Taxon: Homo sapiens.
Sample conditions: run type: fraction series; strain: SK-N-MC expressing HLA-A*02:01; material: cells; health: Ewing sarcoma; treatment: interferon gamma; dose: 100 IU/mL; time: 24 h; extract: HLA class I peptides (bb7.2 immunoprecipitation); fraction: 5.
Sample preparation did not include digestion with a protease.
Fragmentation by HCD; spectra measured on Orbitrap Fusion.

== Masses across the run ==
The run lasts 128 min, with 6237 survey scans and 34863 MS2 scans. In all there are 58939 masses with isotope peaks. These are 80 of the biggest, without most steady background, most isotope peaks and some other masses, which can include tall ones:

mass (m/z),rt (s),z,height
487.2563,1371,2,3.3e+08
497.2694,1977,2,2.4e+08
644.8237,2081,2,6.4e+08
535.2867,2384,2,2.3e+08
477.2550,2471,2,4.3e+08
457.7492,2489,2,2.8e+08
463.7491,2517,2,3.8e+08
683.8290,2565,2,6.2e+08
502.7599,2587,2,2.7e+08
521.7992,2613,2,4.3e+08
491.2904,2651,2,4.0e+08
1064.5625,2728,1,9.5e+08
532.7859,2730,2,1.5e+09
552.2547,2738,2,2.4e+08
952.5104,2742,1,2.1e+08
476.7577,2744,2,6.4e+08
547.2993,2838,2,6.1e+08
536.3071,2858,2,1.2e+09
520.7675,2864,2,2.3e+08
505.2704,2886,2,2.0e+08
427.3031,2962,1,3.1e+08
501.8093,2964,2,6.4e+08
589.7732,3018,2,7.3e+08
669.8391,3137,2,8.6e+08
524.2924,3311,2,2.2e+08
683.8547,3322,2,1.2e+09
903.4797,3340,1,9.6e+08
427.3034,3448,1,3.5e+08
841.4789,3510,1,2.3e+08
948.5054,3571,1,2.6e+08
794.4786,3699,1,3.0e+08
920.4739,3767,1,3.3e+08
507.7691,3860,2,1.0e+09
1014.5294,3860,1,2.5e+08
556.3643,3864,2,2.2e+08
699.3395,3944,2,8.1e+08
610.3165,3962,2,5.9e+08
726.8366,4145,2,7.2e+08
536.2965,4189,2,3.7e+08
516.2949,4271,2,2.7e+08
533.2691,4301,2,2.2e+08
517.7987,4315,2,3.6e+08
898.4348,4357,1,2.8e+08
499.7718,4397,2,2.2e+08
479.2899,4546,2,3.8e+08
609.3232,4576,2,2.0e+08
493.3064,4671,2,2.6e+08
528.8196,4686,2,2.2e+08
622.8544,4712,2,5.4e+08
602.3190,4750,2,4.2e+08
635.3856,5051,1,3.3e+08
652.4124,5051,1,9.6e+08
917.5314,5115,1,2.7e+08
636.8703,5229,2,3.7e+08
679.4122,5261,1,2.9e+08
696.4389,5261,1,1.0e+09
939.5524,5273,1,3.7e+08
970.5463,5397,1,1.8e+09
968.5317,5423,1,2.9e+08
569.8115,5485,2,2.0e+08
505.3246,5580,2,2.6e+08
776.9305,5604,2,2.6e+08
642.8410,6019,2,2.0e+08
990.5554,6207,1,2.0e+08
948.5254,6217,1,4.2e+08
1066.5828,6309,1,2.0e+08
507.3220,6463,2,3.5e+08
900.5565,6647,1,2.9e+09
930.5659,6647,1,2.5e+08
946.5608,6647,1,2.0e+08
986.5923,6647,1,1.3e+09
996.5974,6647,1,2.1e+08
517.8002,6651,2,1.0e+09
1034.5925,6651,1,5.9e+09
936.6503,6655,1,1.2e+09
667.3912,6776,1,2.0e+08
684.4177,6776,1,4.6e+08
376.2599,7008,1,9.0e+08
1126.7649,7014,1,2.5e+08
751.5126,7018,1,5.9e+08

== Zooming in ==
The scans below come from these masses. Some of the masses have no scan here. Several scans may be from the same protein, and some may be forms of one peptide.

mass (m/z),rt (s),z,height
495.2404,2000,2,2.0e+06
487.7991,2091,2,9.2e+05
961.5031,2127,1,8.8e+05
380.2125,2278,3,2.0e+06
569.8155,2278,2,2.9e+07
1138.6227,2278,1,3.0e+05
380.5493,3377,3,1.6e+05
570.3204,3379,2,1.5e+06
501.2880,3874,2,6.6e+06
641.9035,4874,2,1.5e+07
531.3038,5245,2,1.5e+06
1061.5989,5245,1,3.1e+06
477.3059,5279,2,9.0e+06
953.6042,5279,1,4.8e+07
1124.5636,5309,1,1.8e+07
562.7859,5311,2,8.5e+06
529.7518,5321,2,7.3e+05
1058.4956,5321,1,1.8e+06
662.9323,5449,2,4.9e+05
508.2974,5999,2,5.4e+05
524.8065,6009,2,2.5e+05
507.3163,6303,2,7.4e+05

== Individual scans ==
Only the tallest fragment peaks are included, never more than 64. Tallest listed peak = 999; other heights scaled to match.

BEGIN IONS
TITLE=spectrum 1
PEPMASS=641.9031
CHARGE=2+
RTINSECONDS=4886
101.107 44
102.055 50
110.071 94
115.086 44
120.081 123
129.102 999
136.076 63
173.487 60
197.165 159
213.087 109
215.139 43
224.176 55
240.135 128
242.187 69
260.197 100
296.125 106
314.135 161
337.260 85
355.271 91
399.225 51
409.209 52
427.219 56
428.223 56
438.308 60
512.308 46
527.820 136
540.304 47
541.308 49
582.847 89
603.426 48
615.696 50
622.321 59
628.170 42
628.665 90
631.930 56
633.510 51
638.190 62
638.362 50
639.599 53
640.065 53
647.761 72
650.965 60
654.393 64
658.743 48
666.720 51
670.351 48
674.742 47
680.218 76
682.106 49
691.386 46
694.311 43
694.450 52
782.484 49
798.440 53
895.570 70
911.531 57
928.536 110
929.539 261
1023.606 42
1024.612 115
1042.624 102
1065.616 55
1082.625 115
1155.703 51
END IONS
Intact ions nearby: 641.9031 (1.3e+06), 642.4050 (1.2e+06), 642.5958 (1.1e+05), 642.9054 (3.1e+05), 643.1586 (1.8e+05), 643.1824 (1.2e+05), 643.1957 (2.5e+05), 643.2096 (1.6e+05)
First choice: no reliable match

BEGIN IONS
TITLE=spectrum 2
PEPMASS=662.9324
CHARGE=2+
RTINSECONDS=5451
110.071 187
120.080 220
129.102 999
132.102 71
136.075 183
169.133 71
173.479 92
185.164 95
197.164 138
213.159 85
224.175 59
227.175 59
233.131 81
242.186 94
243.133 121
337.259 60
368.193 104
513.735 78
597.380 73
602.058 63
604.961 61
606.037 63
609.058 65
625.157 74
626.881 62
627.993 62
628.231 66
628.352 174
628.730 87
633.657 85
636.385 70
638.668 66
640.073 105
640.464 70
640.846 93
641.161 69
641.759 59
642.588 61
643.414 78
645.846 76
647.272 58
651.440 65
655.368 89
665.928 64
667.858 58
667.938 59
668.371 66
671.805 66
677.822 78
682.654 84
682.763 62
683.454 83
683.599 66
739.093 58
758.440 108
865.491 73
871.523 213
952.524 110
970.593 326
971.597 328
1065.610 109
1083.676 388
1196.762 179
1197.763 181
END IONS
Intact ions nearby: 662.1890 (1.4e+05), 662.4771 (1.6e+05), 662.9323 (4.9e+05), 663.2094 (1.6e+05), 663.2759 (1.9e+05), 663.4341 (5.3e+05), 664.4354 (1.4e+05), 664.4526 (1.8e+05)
First choice: KLIVLDRLIEL [99%]
What each peak is:
- 132.102: y_1
- 224.175: b_2-H2O
- 242.186: b_2
- 243.133: y_2-H2O
- 337.259: b_3-H2O
- 597.380: b_10++
- 643.414: y_5
- 758.440: y_6
- 871.523: y_7
- 970.593: y_8
- 971.597: y_8 iso1
- 1083.676: y_9
- 1196.762: y_10
- 1197.763: y_10 iso1

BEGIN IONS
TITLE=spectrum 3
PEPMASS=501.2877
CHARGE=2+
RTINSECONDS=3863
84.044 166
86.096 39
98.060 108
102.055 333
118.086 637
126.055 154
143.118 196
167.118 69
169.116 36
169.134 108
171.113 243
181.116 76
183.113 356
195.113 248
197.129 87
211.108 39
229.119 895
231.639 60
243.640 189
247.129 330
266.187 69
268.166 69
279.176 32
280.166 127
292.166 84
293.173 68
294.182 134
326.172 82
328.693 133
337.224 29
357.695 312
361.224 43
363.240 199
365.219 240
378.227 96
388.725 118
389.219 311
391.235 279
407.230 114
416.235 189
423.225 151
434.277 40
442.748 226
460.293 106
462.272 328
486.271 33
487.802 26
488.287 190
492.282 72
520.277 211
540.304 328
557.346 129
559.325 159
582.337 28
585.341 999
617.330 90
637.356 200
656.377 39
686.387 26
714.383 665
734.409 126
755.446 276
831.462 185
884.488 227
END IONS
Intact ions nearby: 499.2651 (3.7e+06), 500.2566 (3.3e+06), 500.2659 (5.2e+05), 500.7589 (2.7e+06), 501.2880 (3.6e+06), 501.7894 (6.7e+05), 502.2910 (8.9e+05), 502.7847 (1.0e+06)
First choice: VAPPPPPVEV [99%]
What each peak is:
- 84.044: imm(E-H2O)
- 102.055: imm(E)
- 118.086: y_1
- 143.118: a_2
- 171.113: b_2
- 229.119: y_2-H2O
- 247.129: y_2
- 268.166: b_3
- 292.166: int(PPP)
- 294.182: int(PPV)
- 326.172: int(PVE)
- 337.224: a_4
- 365.219: b_4
- 389.219: int(PPPP)
- 391.235: int(PPPV)
- 423.225: int(PPVE)
- 434.277: a_5
- 462.272: b_5
- 486.271: int(PPPPP)
- 488.287: int(PPPPV)
- 492.282: prec-H2O++
- 520.277: int(PPPVE)
- 540.304: y_5
- 559.325: b_6
- 585.341: int(PPPPPV)
- 617.330: int(PPPPVE)
- 637.356: y_6
- 656.377: b_7
- 734.409: y_7
- 755.446: b_8
- 831.462: y_8
- 884.488: b_9

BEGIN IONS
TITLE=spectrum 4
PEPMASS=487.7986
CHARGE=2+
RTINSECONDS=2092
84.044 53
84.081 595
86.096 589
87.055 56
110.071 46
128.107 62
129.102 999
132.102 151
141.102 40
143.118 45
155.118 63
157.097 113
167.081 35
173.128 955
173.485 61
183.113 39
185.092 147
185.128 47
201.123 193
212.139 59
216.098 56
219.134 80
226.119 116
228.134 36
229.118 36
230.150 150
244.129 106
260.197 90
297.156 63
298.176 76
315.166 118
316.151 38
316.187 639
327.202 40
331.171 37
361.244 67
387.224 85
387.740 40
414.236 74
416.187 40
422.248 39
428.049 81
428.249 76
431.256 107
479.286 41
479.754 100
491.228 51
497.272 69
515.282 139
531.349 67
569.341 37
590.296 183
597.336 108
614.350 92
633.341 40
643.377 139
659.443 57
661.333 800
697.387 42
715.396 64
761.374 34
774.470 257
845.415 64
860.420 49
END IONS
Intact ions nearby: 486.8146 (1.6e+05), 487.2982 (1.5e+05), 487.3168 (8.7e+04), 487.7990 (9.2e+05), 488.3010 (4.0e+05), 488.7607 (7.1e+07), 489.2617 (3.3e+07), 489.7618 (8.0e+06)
First choice: SIDKAVTKL [99%]
What each peak is:
- 84.081: imm(K-NH3)
- 86.096: imm(L/I)
- 132.102: y_1
- 173.128: a_2
- 183.113: b_2-H2O
- 201.123: b_2
- 260.197: y_2
- 315.166: int(DKA)
- 316.151: b_3
- 361.244: y_3
- 387.740: y_7++
- 414.236: int(DKAV)
- 422.248: b_8++
- 428.249: int(IDKA)
- 479.286: prec-NH3++
- 497.272: b_5-H2O
- 515.282: b_5
- 531.349: y_5
- 614.350: b_6
- 659.443: y_6
- 697.387: b_7-H2O
- 715.396: b_7
- 774.470: y_7
Likely co-fragmented peptide: KM(ox)SQVAPSL, charge 2, m/z 488.76; its peaks: y_2 219.134, y_3 316.187, y_4 387.224, b_4 491.228, b_5 590.296, b_6 661.333, b_8 845.415

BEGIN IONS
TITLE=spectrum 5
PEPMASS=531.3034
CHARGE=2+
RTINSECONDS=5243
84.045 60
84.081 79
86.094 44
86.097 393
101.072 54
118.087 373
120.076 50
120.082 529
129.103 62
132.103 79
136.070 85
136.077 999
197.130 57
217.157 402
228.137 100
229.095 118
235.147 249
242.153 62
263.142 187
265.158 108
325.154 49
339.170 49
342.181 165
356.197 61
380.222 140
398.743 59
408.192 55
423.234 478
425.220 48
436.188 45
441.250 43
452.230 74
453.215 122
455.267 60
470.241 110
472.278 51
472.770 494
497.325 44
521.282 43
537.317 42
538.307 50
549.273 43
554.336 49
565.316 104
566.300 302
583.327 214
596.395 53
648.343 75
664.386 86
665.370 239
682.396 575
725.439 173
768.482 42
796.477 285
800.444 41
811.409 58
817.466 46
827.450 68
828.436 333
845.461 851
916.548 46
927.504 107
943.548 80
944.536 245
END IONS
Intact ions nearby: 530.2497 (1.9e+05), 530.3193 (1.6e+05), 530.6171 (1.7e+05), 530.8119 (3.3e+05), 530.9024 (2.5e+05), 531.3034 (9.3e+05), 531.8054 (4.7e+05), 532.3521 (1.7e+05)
First choice: QLNNLVYVV [99%]
What each peak is:
- 84.045: imm(Q-NH3)
- 86.097: imm(L/I)
- 101.072: a_1
- 118.087: y_1
- 136.077: imm(Y)
- 217.157: y_2
- 228.137: int(LN)
- 229.095: int(NN)
- 235.147: int(VY-CO)
- 242.153: b_2
- 263.142: int(VY)
- 339.170: b_3-NH3
- 342.181: int(LNN)
- 356.197: b_3
- 380.222: y_3
- 441.250: int(NNLV)
- 452.230: b_4-H2O
- 453.215: b_4-NH3
- 455.267: int(LNNL)
- 470.241: b_4
- 565.316: b_5-H2O
- 566.300: b_5-NH3
- 583.327: b_5
- 664.386: b_6-H2O
- 665.370: b_6-NH3
- 682.396: b_6
- 817.466: a_7
- 827.450: b_7-H2O
- 828.436: b_7-NH3
- 845.461: b_7
- 927.504: b_8-NH3
- 944.536: b_8
Likely co-fragmented peptide: RLNLVEAFV, charge 2, m/z 530.81; its peaks: y_2 265.158, b_4 497.325, b_5 596.395, b_6 725.439, b_7 796.477, b_8 943.548

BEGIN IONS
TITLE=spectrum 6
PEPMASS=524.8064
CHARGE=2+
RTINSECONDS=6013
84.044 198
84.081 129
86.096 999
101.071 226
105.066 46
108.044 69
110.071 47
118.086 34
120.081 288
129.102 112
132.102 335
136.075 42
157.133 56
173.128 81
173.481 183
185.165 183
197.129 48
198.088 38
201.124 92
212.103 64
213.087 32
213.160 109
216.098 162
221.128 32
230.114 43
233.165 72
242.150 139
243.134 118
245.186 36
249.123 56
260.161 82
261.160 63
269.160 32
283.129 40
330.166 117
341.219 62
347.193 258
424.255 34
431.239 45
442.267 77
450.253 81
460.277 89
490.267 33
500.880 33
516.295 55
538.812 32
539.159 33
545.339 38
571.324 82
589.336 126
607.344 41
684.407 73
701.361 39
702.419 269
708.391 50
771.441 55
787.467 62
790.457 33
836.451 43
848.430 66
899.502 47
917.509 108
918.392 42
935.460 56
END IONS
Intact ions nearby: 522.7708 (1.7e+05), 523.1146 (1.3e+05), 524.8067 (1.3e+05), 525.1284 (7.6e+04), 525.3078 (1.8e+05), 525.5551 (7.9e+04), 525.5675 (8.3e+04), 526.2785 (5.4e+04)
First choice: VLQTFLSQL [99%]
What each peak is:
- 84.044: imm(Q-NH3)
- 86.096: imm(L/I)
- 101.071: imm(Q)
- 120.081: imm(F)
- 132.102: y_1
- 173.128: int(LS-CO)
- 185.165: a_2
- 198.088: int(SQ-H2O)
- 201.124: int(LS)
- 212.103: int(QT-H2O)
- 213.160: b_2
- 216.098: int(SQ)
- 221.128: int(TF-CO)
- 230.114: int(QT)
- 233.165: int(FL-CO)
- 242.150: y_2-H2O
- 243.134: y_2-NH3
- 249.123: int(TF)
- 260.161: y_2
- 261.160: int(FL)
- 330.166: y_3-NH3
- 341.219: b_3
- 347.193: y_3
- 424.255: b_4-H2O
- 442.267: b_4
- 460.277: y_4
- 490.267: int(LQTF)
- 516.295: prec-NH3++
- 571.324: b_5-H2O
- 589.336: b_5
- 607.344: y_5
- 684.407: b_6-H2O
- 702.419: b_6
- 708.391: y_6
- 771.441: b_7-H2O
- 836.451: y_7
- 899.502: b_8-H2O
- 917.509: b_8

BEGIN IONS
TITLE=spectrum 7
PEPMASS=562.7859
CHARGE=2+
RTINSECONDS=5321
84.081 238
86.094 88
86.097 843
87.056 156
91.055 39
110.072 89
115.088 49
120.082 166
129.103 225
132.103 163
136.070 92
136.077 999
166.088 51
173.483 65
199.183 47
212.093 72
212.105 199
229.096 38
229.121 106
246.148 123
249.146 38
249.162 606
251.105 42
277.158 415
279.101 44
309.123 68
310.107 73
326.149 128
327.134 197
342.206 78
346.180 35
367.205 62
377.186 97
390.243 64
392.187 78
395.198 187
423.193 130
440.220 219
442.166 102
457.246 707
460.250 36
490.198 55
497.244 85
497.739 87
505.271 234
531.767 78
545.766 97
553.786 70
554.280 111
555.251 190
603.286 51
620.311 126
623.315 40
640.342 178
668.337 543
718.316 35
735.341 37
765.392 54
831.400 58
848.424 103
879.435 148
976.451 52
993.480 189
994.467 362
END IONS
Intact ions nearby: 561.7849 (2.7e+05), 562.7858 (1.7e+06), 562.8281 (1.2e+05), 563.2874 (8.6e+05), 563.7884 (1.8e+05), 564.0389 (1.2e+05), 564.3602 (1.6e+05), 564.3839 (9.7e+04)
First choice: YLLDYPNNL [99%]
What each peak is:
- 86.097: imm(L/I)
- 87.056: imm(N)
- 132.103: y_1
- 136.077: imm(Y)
- 212.105: int(PN)
- 229.096: int(NN)
- 229.121: y_2-NH3
- 246.148: y_2
- 249.162: a_2
- 251.105: int(DY-CO)
- 277.158: b_2
- 279.101: int(DY)
- 326.149: int(PNN)
- 342.206: int(LLD)
- 390.243: b_3
- 392.187: int(LDY)
- 440.220: y_4-NH3
- 457.246: y_4
- 490.198: int(DYPN)
- 505.271: b_4
- 553.786: prec-H2O++
- 554.280: prec-NH3++
- 603.286: y_5-NH3
- 620.311: y_5
- 640.342: a_5
- 668.337: b_5
- 718.316: y_6-NH3
- 735.341: y_6
- 765.392: b_6
- 831.400: y_7-NH3
- 848.424: y_7
- 879.435: b_7
- 976.451: b_8-NH3
- 993.480: b_8

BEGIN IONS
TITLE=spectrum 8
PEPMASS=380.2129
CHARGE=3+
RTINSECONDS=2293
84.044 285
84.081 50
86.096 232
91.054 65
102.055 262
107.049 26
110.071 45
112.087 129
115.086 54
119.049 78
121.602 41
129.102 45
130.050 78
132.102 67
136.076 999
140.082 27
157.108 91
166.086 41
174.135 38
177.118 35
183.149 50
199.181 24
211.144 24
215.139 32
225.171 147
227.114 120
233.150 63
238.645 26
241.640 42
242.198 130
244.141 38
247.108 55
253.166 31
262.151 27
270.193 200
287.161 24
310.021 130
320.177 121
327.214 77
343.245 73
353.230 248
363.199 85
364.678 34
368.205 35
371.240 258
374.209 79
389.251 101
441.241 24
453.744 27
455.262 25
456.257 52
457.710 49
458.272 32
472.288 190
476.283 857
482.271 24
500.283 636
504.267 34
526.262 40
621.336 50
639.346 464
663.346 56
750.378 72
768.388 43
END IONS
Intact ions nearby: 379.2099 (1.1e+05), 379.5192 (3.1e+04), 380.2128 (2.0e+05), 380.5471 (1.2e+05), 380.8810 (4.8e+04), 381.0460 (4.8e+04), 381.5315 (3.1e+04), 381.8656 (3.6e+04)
First choice: RLTEYSRTL [99%]
What each peak is:
- 84.044: imm(E-H2O)
- 86.096: imm(L/I)
- 102.055: imm(E)
- 112.087: imm(R-NH3)
- 132.102: y_1
- 136.076: imm(Y)
- 177.118: b_3-H2O++
- 215.139: y_2-H2O
- 233.150: y_2
- 238.645: y_4++
- 241.640: b_4-H2O++
- 242.198: a_2
- 244.141: int(SR)
- 253.166: b_2-NH3
- 270.193: b_2
- 320.177: y_5++
- 343.245: a_3
- 353.230: b_3-H2O
- 371.240: b_3
- 374.209: prec-H2O+++
- 389.251: y_3
- 453.744: b_7++
- 458.272: y_4-H2O
- 472.288: a_4
- 476.283: y_4
- 482.271: b_4-H2O
- 500.283: b_4
- 504.267: b_8++
- 621.336: y_5-H2O
- 639.346: y_5
- 663.346: b_5
- 750.378: b_6
- 768.388: y_6

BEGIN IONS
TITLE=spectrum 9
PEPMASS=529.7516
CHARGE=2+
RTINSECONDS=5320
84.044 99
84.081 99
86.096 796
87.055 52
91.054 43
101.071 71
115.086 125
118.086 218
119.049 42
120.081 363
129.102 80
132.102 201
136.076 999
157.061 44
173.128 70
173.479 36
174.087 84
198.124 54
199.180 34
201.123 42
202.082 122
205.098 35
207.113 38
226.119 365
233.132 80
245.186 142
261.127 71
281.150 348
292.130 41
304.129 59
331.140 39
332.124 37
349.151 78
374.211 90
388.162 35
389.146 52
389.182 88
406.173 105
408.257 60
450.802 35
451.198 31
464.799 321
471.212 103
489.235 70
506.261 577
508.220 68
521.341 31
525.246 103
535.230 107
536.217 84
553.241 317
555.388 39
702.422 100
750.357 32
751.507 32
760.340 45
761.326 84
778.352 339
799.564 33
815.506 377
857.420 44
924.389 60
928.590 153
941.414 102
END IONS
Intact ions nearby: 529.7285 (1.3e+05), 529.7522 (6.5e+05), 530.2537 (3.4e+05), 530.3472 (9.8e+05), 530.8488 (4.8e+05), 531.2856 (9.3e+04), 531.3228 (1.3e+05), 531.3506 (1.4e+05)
First choice: NSFGFPQYV [99%]
What each peak is:
- 84.044: imm(Q-NH3)
- 87.055: a_1
- 101.071: imm(Q)
- 118.086: y_1
- 120.081: imm(F)
- 136.076: imm(Y)
- 174.087: a_2
- 198.124: int(PQ-CO)
- 202.082: b_2
- 205.098: int(FG)
- 226.119: int(PQ)
- 281.150: y_2
- 292.130: int(QY)
- 331.140: b_3-H2O
- 332.124: b_3-NH3
- 349.151: b_3
- 388.162: b_4-H2O
- 389.146: b_4-NH3
- 389.182: int(PQY)
- 406.173: b_4
- 489.235: y_4-NH3
- 506.261: y_4
- 525.246: a_5
- 535.230: b_5-H2O
- 536.217: b_5-NH3
- 553.241: b_5
- 750.357: a_7
- 760.340: b_7-H2O
- 761.326: b_7-NH3
- 778.352: b_7
- 857.420: y_7
- 924.389: b_8-NH3
- 941.414: b_8
Likely co-fragmented peptide: M(ox)LLKTVLLL, charge 2, m/z 530.35; its peaks: y_1 132.102, y_2 245.186, b_2 261.127, b_3 374.211, b_6 702.422, y_7 799.564, b_7 815.506, b_8 928.590

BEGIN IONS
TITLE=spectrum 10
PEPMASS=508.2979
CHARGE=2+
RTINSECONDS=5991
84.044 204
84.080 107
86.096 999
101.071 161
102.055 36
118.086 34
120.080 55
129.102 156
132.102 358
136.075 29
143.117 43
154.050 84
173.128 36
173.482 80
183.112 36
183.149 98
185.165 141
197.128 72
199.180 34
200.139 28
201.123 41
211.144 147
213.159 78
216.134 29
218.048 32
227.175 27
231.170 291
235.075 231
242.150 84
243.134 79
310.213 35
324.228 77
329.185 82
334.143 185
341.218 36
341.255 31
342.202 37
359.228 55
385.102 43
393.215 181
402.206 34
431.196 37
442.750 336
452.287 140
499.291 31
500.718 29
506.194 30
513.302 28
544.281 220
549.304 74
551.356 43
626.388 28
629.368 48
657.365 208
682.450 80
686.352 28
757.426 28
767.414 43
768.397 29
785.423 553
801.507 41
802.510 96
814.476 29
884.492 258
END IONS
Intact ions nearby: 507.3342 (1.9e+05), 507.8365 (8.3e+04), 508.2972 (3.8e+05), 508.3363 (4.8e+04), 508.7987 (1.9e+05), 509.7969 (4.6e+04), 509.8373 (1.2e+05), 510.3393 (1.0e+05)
First choice: SM(ox)VPLLQVI [99%]
What each peak is:
- 84.044: imm(Q-NH3)
- 86.096: imm(L/I)
- 101.071: imm(Q)
- 132.102: y_1
- 183.149: int(PL-CO)
- 197.128: int(VP)
- 199.180: int(LL-CO)
- 211.144: int(PL)
- 213.159: y_2-H2O
- 227.175: int(LL)
- 231.170: y_2
- 235.075: b_2
- 242.150: int(LQ)
- 310.213: int(VPL)
- 324.228: int(PLL)
- 334.143: b_3
- 341.218: y_3-H2O
- 342.202: y_3-NH3
- 359.228: y_3
- 431.196: b_4
- 452.287: int(PLLQ)
- 499.291: prec-H2O++
- 544.281: b_5
- 551.356: int(PLLQV)
- 629.368: a_6
- 657.365: b_6
- 682.450: y_6
- 757.426: a_7
- 767.414: b_7-H2O
- 768.397: b_7-NH3
- 785.423: b_7
- 884.492: b_8

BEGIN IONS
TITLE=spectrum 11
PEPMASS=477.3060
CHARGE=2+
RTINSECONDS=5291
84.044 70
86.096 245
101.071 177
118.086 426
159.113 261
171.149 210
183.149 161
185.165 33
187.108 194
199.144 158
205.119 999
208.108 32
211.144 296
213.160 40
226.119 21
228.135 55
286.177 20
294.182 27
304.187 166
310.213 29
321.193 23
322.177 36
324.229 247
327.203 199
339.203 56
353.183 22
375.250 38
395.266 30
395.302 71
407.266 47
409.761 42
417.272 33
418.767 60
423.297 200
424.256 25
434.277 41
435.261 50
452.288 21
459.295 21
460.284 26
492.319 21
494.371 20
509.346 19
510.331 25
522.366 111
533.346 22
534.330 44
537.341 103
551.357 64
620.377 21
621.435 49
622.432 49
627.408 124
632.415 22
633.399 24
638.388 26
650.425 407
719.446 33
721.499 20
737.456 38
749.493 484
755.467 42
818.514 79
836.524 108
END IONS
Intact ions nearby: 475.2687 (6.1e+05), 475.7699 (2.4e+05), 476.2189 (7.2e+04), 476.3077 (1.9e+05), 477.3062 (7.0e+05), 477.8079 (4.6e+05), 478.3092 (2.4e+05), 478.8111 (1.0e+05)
First choice: VVQPLLVSV [99%]
What each peak is:
- 84.044: imm(Q-NH3)
- 86.096: imm(L/I)
- 101.071: imm(Q)
- 118.086: y_1
- 171.149: a_2
- 183.149: int(PL-CO)
- 185.165: int(LV-CO)
- 187.108: y_2-H2O
- 199.144: b_2
- 205.119: y_2
- 211.144: int(PL)
- 213.160: int(LV)
- 226.119: int(QP)
- 228.135: int(VQ)
- 286.177: y_3-H2O
- 304.187: y_3
- 324.229: int(PLL)
- 327.203: b_3
- 339.203: int(QPL)
- 417.272: y_4
- 423.297: int(PLLV)
- 424.256: b_4
- 452.288: int(QPLL)
- 509.346: a_5
- 510.331: int(PLLVS)
- 537.341: b_5
- 622.432: a_6
- 627.408: y_6
- 632.415: b_6-H2O
- 633.399: b_6-NH3
- 650.425: b_6
- 721.499: a_7
- 737.456: y_7-H2O
- 749.493: b_7
- 755.467: y_7
- 818.514: b_8-H2O
- 836.524: b_8

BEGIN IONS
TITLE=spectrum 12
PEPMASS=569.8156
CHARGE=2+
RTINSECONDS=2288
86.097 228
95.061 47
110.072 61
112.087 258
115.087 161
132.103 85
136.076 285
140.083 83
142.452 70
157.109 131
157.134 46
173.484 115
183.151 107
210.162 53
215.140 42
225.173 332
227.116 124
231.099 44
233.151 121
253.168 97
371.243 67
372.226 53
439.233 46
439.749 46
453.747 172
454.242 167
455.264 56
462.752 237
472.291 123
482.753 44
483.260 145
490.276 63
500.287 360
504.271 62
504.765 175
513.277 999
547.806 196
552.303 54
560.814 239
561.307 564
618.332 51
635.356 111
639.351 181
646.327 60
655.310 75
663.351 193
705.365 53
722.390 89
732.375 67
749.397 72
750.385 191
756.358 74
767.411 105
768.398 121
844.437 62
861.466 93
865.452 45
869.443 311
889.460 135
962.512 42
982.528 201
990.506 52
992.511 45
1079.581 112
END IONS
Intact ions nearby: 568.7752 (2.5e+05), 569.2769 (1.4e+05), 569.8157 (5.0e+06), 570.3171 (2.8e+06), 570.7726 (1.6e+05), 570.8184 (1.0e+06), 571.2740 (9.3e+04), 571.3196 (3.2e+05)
Same neutral mass as scan 8, in a different charge state and at about the same time. The peaks in common include that scan's b_5, b_6, b_7++, b_8++, y_1, y_2, y_5 and y_6.
First choice: RLTEYSRTL [99%]
What each peak is:
- 86.097: imm(L/I)
- 112.087: imm(R-NH3)
- 132.103: y_1
- 136.076: imm(Y)
- 215.140: y_2-H2O
- 231.099: int(TE)
- 233.151: y_2
- 253.168: b_2-NH3
- 371.243: b_3
- 372.226: y_3-NH3
- 453.747: b_7++
- 472.291: a_4
- 483.260: b_4-NH3
- 500.287: b_4
- 504.271: b_8++
- 560.814: prec-H2O++
- 561.307: prec-NH3++
- 635.356: a_5
- 639.351: y_5
- 646.327: b_5-NH3
- 663.351: b_5
- 722.390: a_6
- 732.375: b_6-H2O
- 750.385: b_6
- 768.398: y_6
- 869.443: y_7
- 889.460: b_7-NH3
- 982.528: y_8
- 990.506: b_8-NH3

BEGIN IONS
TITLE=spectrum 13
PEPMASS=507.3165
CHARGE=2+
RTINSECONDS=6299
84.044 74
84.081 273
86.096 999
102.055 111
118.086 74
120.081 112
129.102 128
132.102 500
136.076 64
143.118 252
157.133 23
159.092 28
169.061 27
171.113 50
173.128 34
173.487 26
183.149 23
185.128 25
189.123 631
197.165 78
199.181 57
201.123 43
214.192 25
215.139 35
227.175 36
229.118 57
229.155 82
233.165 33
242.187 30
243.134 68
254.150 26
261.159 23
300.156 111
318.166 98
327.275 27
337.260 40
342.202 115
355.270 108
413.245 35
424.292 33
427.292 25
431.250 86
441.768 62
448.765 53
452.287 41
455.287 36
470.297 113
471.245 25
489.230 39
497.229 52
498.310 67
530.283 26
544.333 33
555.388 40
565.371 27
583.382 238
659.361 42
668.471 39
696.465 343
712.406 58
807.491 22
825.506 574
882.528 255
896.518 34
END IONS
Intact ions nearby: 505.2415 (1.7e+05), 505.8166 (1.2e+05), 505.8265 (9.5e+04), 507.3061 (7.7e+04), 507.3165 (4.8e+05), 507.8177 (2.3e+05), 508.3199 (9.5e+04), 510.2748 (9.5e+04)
First choice: KLLDLLEGL [99%]
What each peak is:
- 84.044: imm(E-H2O)
- 84.081: imm(K-NH3)
- 86.096: imm(L/I)
- 102.055: imm(E)
- 132.102: y_1
- 171.113: y_2-H2O
- 189.123: y_2
- 199.181: int(LL-CO)
- 201.123: int(LD-CO)
- 214.192: a_2
- 215.139: int(LE-CO)
- 227.175: int(LL)
- 229.118: int(LD)
- 242.187: b_2
- 243.134: int(LE)
- 300.156: y_3-H2O
- 318.166: y_3
- 327.275: a_3
- 337.260: b_3-H2O
- 342.202: int(LLD)
- 355.270: b_3
- 431.250: y_4
- 441.768: b_8++
- 452.287: b_4-H2O
- 455.287: int(LLDL)
- 470.297: b_4
- 471.245: int(DLLE)
- 498.310: prec-H2O++
- 544.333: y_5
- 555.388: a_5
- 565.371: b_5-H2O
- 583.382: b_5
- 659.361: y_6
- 668.471: a_6
- 696.465: b_6
- 807.491: b_7-H2O
- 825.506: b_7
- 882.528: b_8

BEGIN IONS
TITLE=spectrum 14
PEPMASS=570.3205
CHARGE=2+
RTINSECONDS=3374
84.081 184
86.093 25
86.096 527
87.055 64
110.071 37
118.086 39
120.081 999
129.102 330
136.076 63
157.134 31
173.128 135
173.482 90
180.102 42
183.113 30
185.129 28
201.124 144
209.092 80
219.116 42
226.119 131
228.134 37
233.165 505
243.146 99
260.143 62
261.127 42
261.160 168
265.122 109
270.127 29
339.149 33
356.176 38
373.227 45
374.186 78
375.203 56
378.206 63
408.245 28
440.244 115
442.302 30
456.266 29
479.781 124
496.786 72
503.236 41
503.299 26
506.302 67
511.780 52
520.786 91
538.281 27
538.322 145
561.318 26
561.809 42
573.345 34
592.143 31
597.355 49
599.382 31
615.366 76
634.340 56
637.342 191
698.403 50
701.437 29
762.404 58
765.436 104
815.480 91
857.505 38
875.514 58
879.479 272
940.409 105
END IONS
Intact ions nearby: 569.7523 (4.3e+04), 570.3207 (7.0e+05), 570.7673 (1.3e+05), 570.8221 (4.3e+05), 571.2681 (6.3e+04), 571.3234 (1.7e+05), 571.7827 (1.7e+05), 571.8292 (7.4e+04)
First choice: FLNKMKIM(ox)V [99%]
What each peak is:
- 84.081: imm(K-NH3)
- 86.096: imm(L/I)
- 87.055: imm(N)
- 118.086: y_1
- 120.081: imm(F)
- 201.124: y_2-CH4SO
- 228.134: int(LN)
- 233.165: a_2
- 243.146: int(NK)
- 260.143: int(KM)
- 261.127: int(IM(ox))
- 261.160: b_2
- 265.122: y_2
- 373.227: int(MKI)
- 374.186: int(NKM)
- 375.203: b_3
- 378.206: y_3
- 408.245: y_7-CH4SO++
- 440.244: y_7++
- 442.302: y_4-CH4SO
- 496.786: y_8++
- 503.299: b_4
- 506.302: y_4
- 511.780: b_8++
- 538.322: prec-CH4SO++
- 561.318: prec-H2O++
- 561.809: prec-NH3++
- 573.345: y_5-CH4SO
- 634.340: b_5
- 637.342: y_5
- 701.437: y_6-CH4SO
- 765.436: y_6
- 815.480: y_7-CH4SO
- 857.505: b_7-H2O
- 875.514: b_7
- 879.479: y_7

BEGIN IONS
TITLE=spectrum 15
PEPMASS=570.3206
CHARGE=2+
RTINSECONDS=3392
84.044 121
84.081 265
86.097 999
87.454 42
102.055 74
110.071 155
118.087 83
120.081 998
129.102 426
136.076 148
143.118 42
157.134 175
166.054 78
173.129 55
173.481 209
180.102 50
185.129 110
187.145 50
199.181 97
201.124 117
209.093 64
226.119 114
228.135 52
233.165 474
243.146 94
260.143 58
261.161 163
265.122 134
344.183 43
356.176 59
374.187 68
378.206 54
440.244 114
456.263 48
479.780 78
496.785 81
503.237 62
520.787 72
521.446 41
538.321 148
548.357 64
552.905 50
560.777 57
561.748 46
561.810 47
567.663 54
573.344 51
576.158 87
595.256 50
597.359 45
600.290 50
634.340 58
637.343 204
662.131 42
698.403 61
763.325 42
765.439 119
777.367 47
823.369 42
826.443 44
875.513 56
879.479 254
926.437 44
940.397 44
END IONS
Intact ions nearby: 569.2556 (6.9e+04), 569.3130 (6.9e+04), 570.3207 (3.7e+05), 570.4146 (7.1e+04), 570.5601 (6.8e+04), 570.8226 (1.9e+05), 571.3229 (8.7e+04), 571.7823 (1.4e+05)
The same precursor as scan 14 and at about the same time. Recurring here: that scan's y_1, y_2, y_3, y_5, y_6, y_7, y_7++ and y_8++.
First choice: FLNKMKIM(ox)V [99%]
What each peak is:
- 84.081: imm(K-NH3)
- 86.097: imm(L/I)
- 118.087: y_1
- 120.081: imm(F)
- 201.124: y_2-CH4SO
- 228.135: int(LN)
- 233.165: a_2
- 243.146: int(NK)
- 260.143: int(KM)
- 261.161: b_2
- 265.122: y_2
- 374.187: int(NKM)
- 378.206: y_3
- 440.244: y_7++
- 496.785: y_8++
- 538.321: prec-CH4SO++
- 561.810: prec-NH3++
- 573.344: y_5-CH4SO
- 634.340: b_5
- 637.343: y_5
- 765.439: y_6
- 875.513: b_7
- 879.479: y_7

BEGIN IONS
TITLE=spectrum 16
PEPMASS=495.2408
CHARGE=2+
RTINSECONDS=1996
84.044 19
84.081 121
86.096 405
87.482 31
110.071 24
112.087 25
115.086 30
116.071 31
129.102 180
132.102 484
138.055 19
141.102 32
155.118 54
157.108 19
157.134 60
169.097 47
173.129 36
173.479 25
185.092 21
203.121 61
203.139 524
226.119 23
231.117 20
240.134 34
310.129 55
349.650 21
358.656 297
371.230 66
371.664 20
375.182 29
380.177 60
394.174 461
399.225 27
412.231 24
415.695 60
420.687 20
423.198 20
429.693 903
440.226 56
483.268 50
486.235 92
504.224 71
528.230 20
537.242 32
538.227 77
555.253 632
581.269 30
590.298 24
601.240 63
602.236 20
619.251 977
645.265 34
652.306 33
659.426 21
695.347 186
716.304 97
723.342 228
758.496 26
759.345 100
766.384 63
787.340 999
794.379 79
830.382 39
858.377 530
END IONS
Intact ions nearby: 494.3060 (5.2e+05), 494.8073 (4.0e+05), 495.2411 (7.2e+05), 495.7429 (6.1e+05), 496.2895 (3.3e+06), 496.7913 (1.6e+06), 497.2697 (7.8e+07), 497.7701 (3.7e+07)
First choice: RM(ox)AEDPAAL [99%]
What each peak is:
- 84.044: imm(E-H2O)
- 86.096: imm(L/I)
- 112.087: imm(R-NH3)
- 132.102: y_1
- 141.102: int(PA-CO)
- 169.097: int(PA)
- 203.139: y_2
- 240.134: int(PAA)
- 310.129: b_5++
- 349.650: b_6-H2O++
- 358.656: b_6++
- 371.230: y_4
- 375.182: b_3
- 394.174: b_7++
- 420.687: b_8-H2O++
- 429.693: b_8++
- 440.226: b_4-CH4SO
- 486.235: prec-H2O++
- 504.224: b_4
- 555.253: b_5-CH4SO
- 601.240: b_5-H2O
- 619.251: b_5
- 652.306: b_6-CH4SO
- 716.304: b_6
- 723.342: b_7-CH4SO
- 759.345: a_7
- 787.340: b_7
- 794.379: b_8-CH4SO
- 830.382: a_8
- 858.377: b_8

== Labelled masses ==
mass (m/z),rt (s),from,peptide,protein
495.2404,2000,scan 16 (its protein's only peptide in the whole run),RM(ox)AEDPAAL,KIAA1191 (rests on one peptide)
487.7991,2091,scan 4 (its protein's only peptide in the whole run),SIDKAVTKL,SUZ12 (rests on one peptide)
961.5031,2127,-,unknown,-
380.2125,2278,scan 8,RLTEYSRTL,CCT4
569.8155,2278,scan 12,RLTEYSRTL,CCT4
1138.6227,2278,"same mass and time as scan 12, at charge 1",RLTEYSRTL,CCT4
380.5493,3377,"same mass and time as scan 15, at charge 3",FLNKMKIM(ox)V,CCT4
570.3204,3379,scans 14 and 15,FLNKMKIM(ox)V,CCT4
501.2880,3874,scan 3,VAPPPPPVEV,CHD4
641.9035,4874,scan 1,unknown,-
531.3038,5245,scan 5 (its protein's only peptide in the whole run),QLNNLVYVV,GSTCD (rests on one peptide)
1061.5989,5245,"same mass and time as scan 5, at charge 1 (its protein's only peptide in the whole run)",QLNNLVYVV,GSTCD (rests on one peptide)
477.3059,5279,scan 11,VVQPLLVSV,CCT4
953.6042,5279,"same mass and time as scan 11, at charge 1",VVQPLLVSV,CCT4
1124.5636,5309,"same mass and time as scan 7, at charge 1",YLLDYPNNL,ANKRD17
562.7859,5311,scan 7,YLLDYPNNL,ANKRD17
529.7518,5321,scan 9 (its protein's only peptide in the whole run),NSFGFPQYV,ORC4 (rests on one peptide)
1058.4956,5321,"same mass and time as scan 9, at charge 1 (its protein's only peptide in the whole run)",NSFGFPQYV,ORC4 (rests on one peptide)
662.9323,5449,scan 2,KLIVLDRLIEL,COPB1
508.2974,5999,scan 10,SM(ox)VPLLQVI,UBE3C
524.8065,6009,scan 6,VLQTFLSQL,UBE3C
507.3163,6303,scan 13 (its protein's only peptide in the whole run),KLLDLLEGL,UTRN (rests on one peptide)

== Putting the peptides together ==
- Scans 6 and 10: 2 peptides of Ubiquitin-protein ligase E3C (UBE3C, Q15386). These scans cover residues 344-352 and 474-482 of its 1083 residues.
- Scans 8, 11, 12, 14 and 15: 3 peptides of T-complex protein 1 subunit delta (CCT4, P50991). These scans cover residues 316-324, 435-443 and 508-516 of its 539 residues.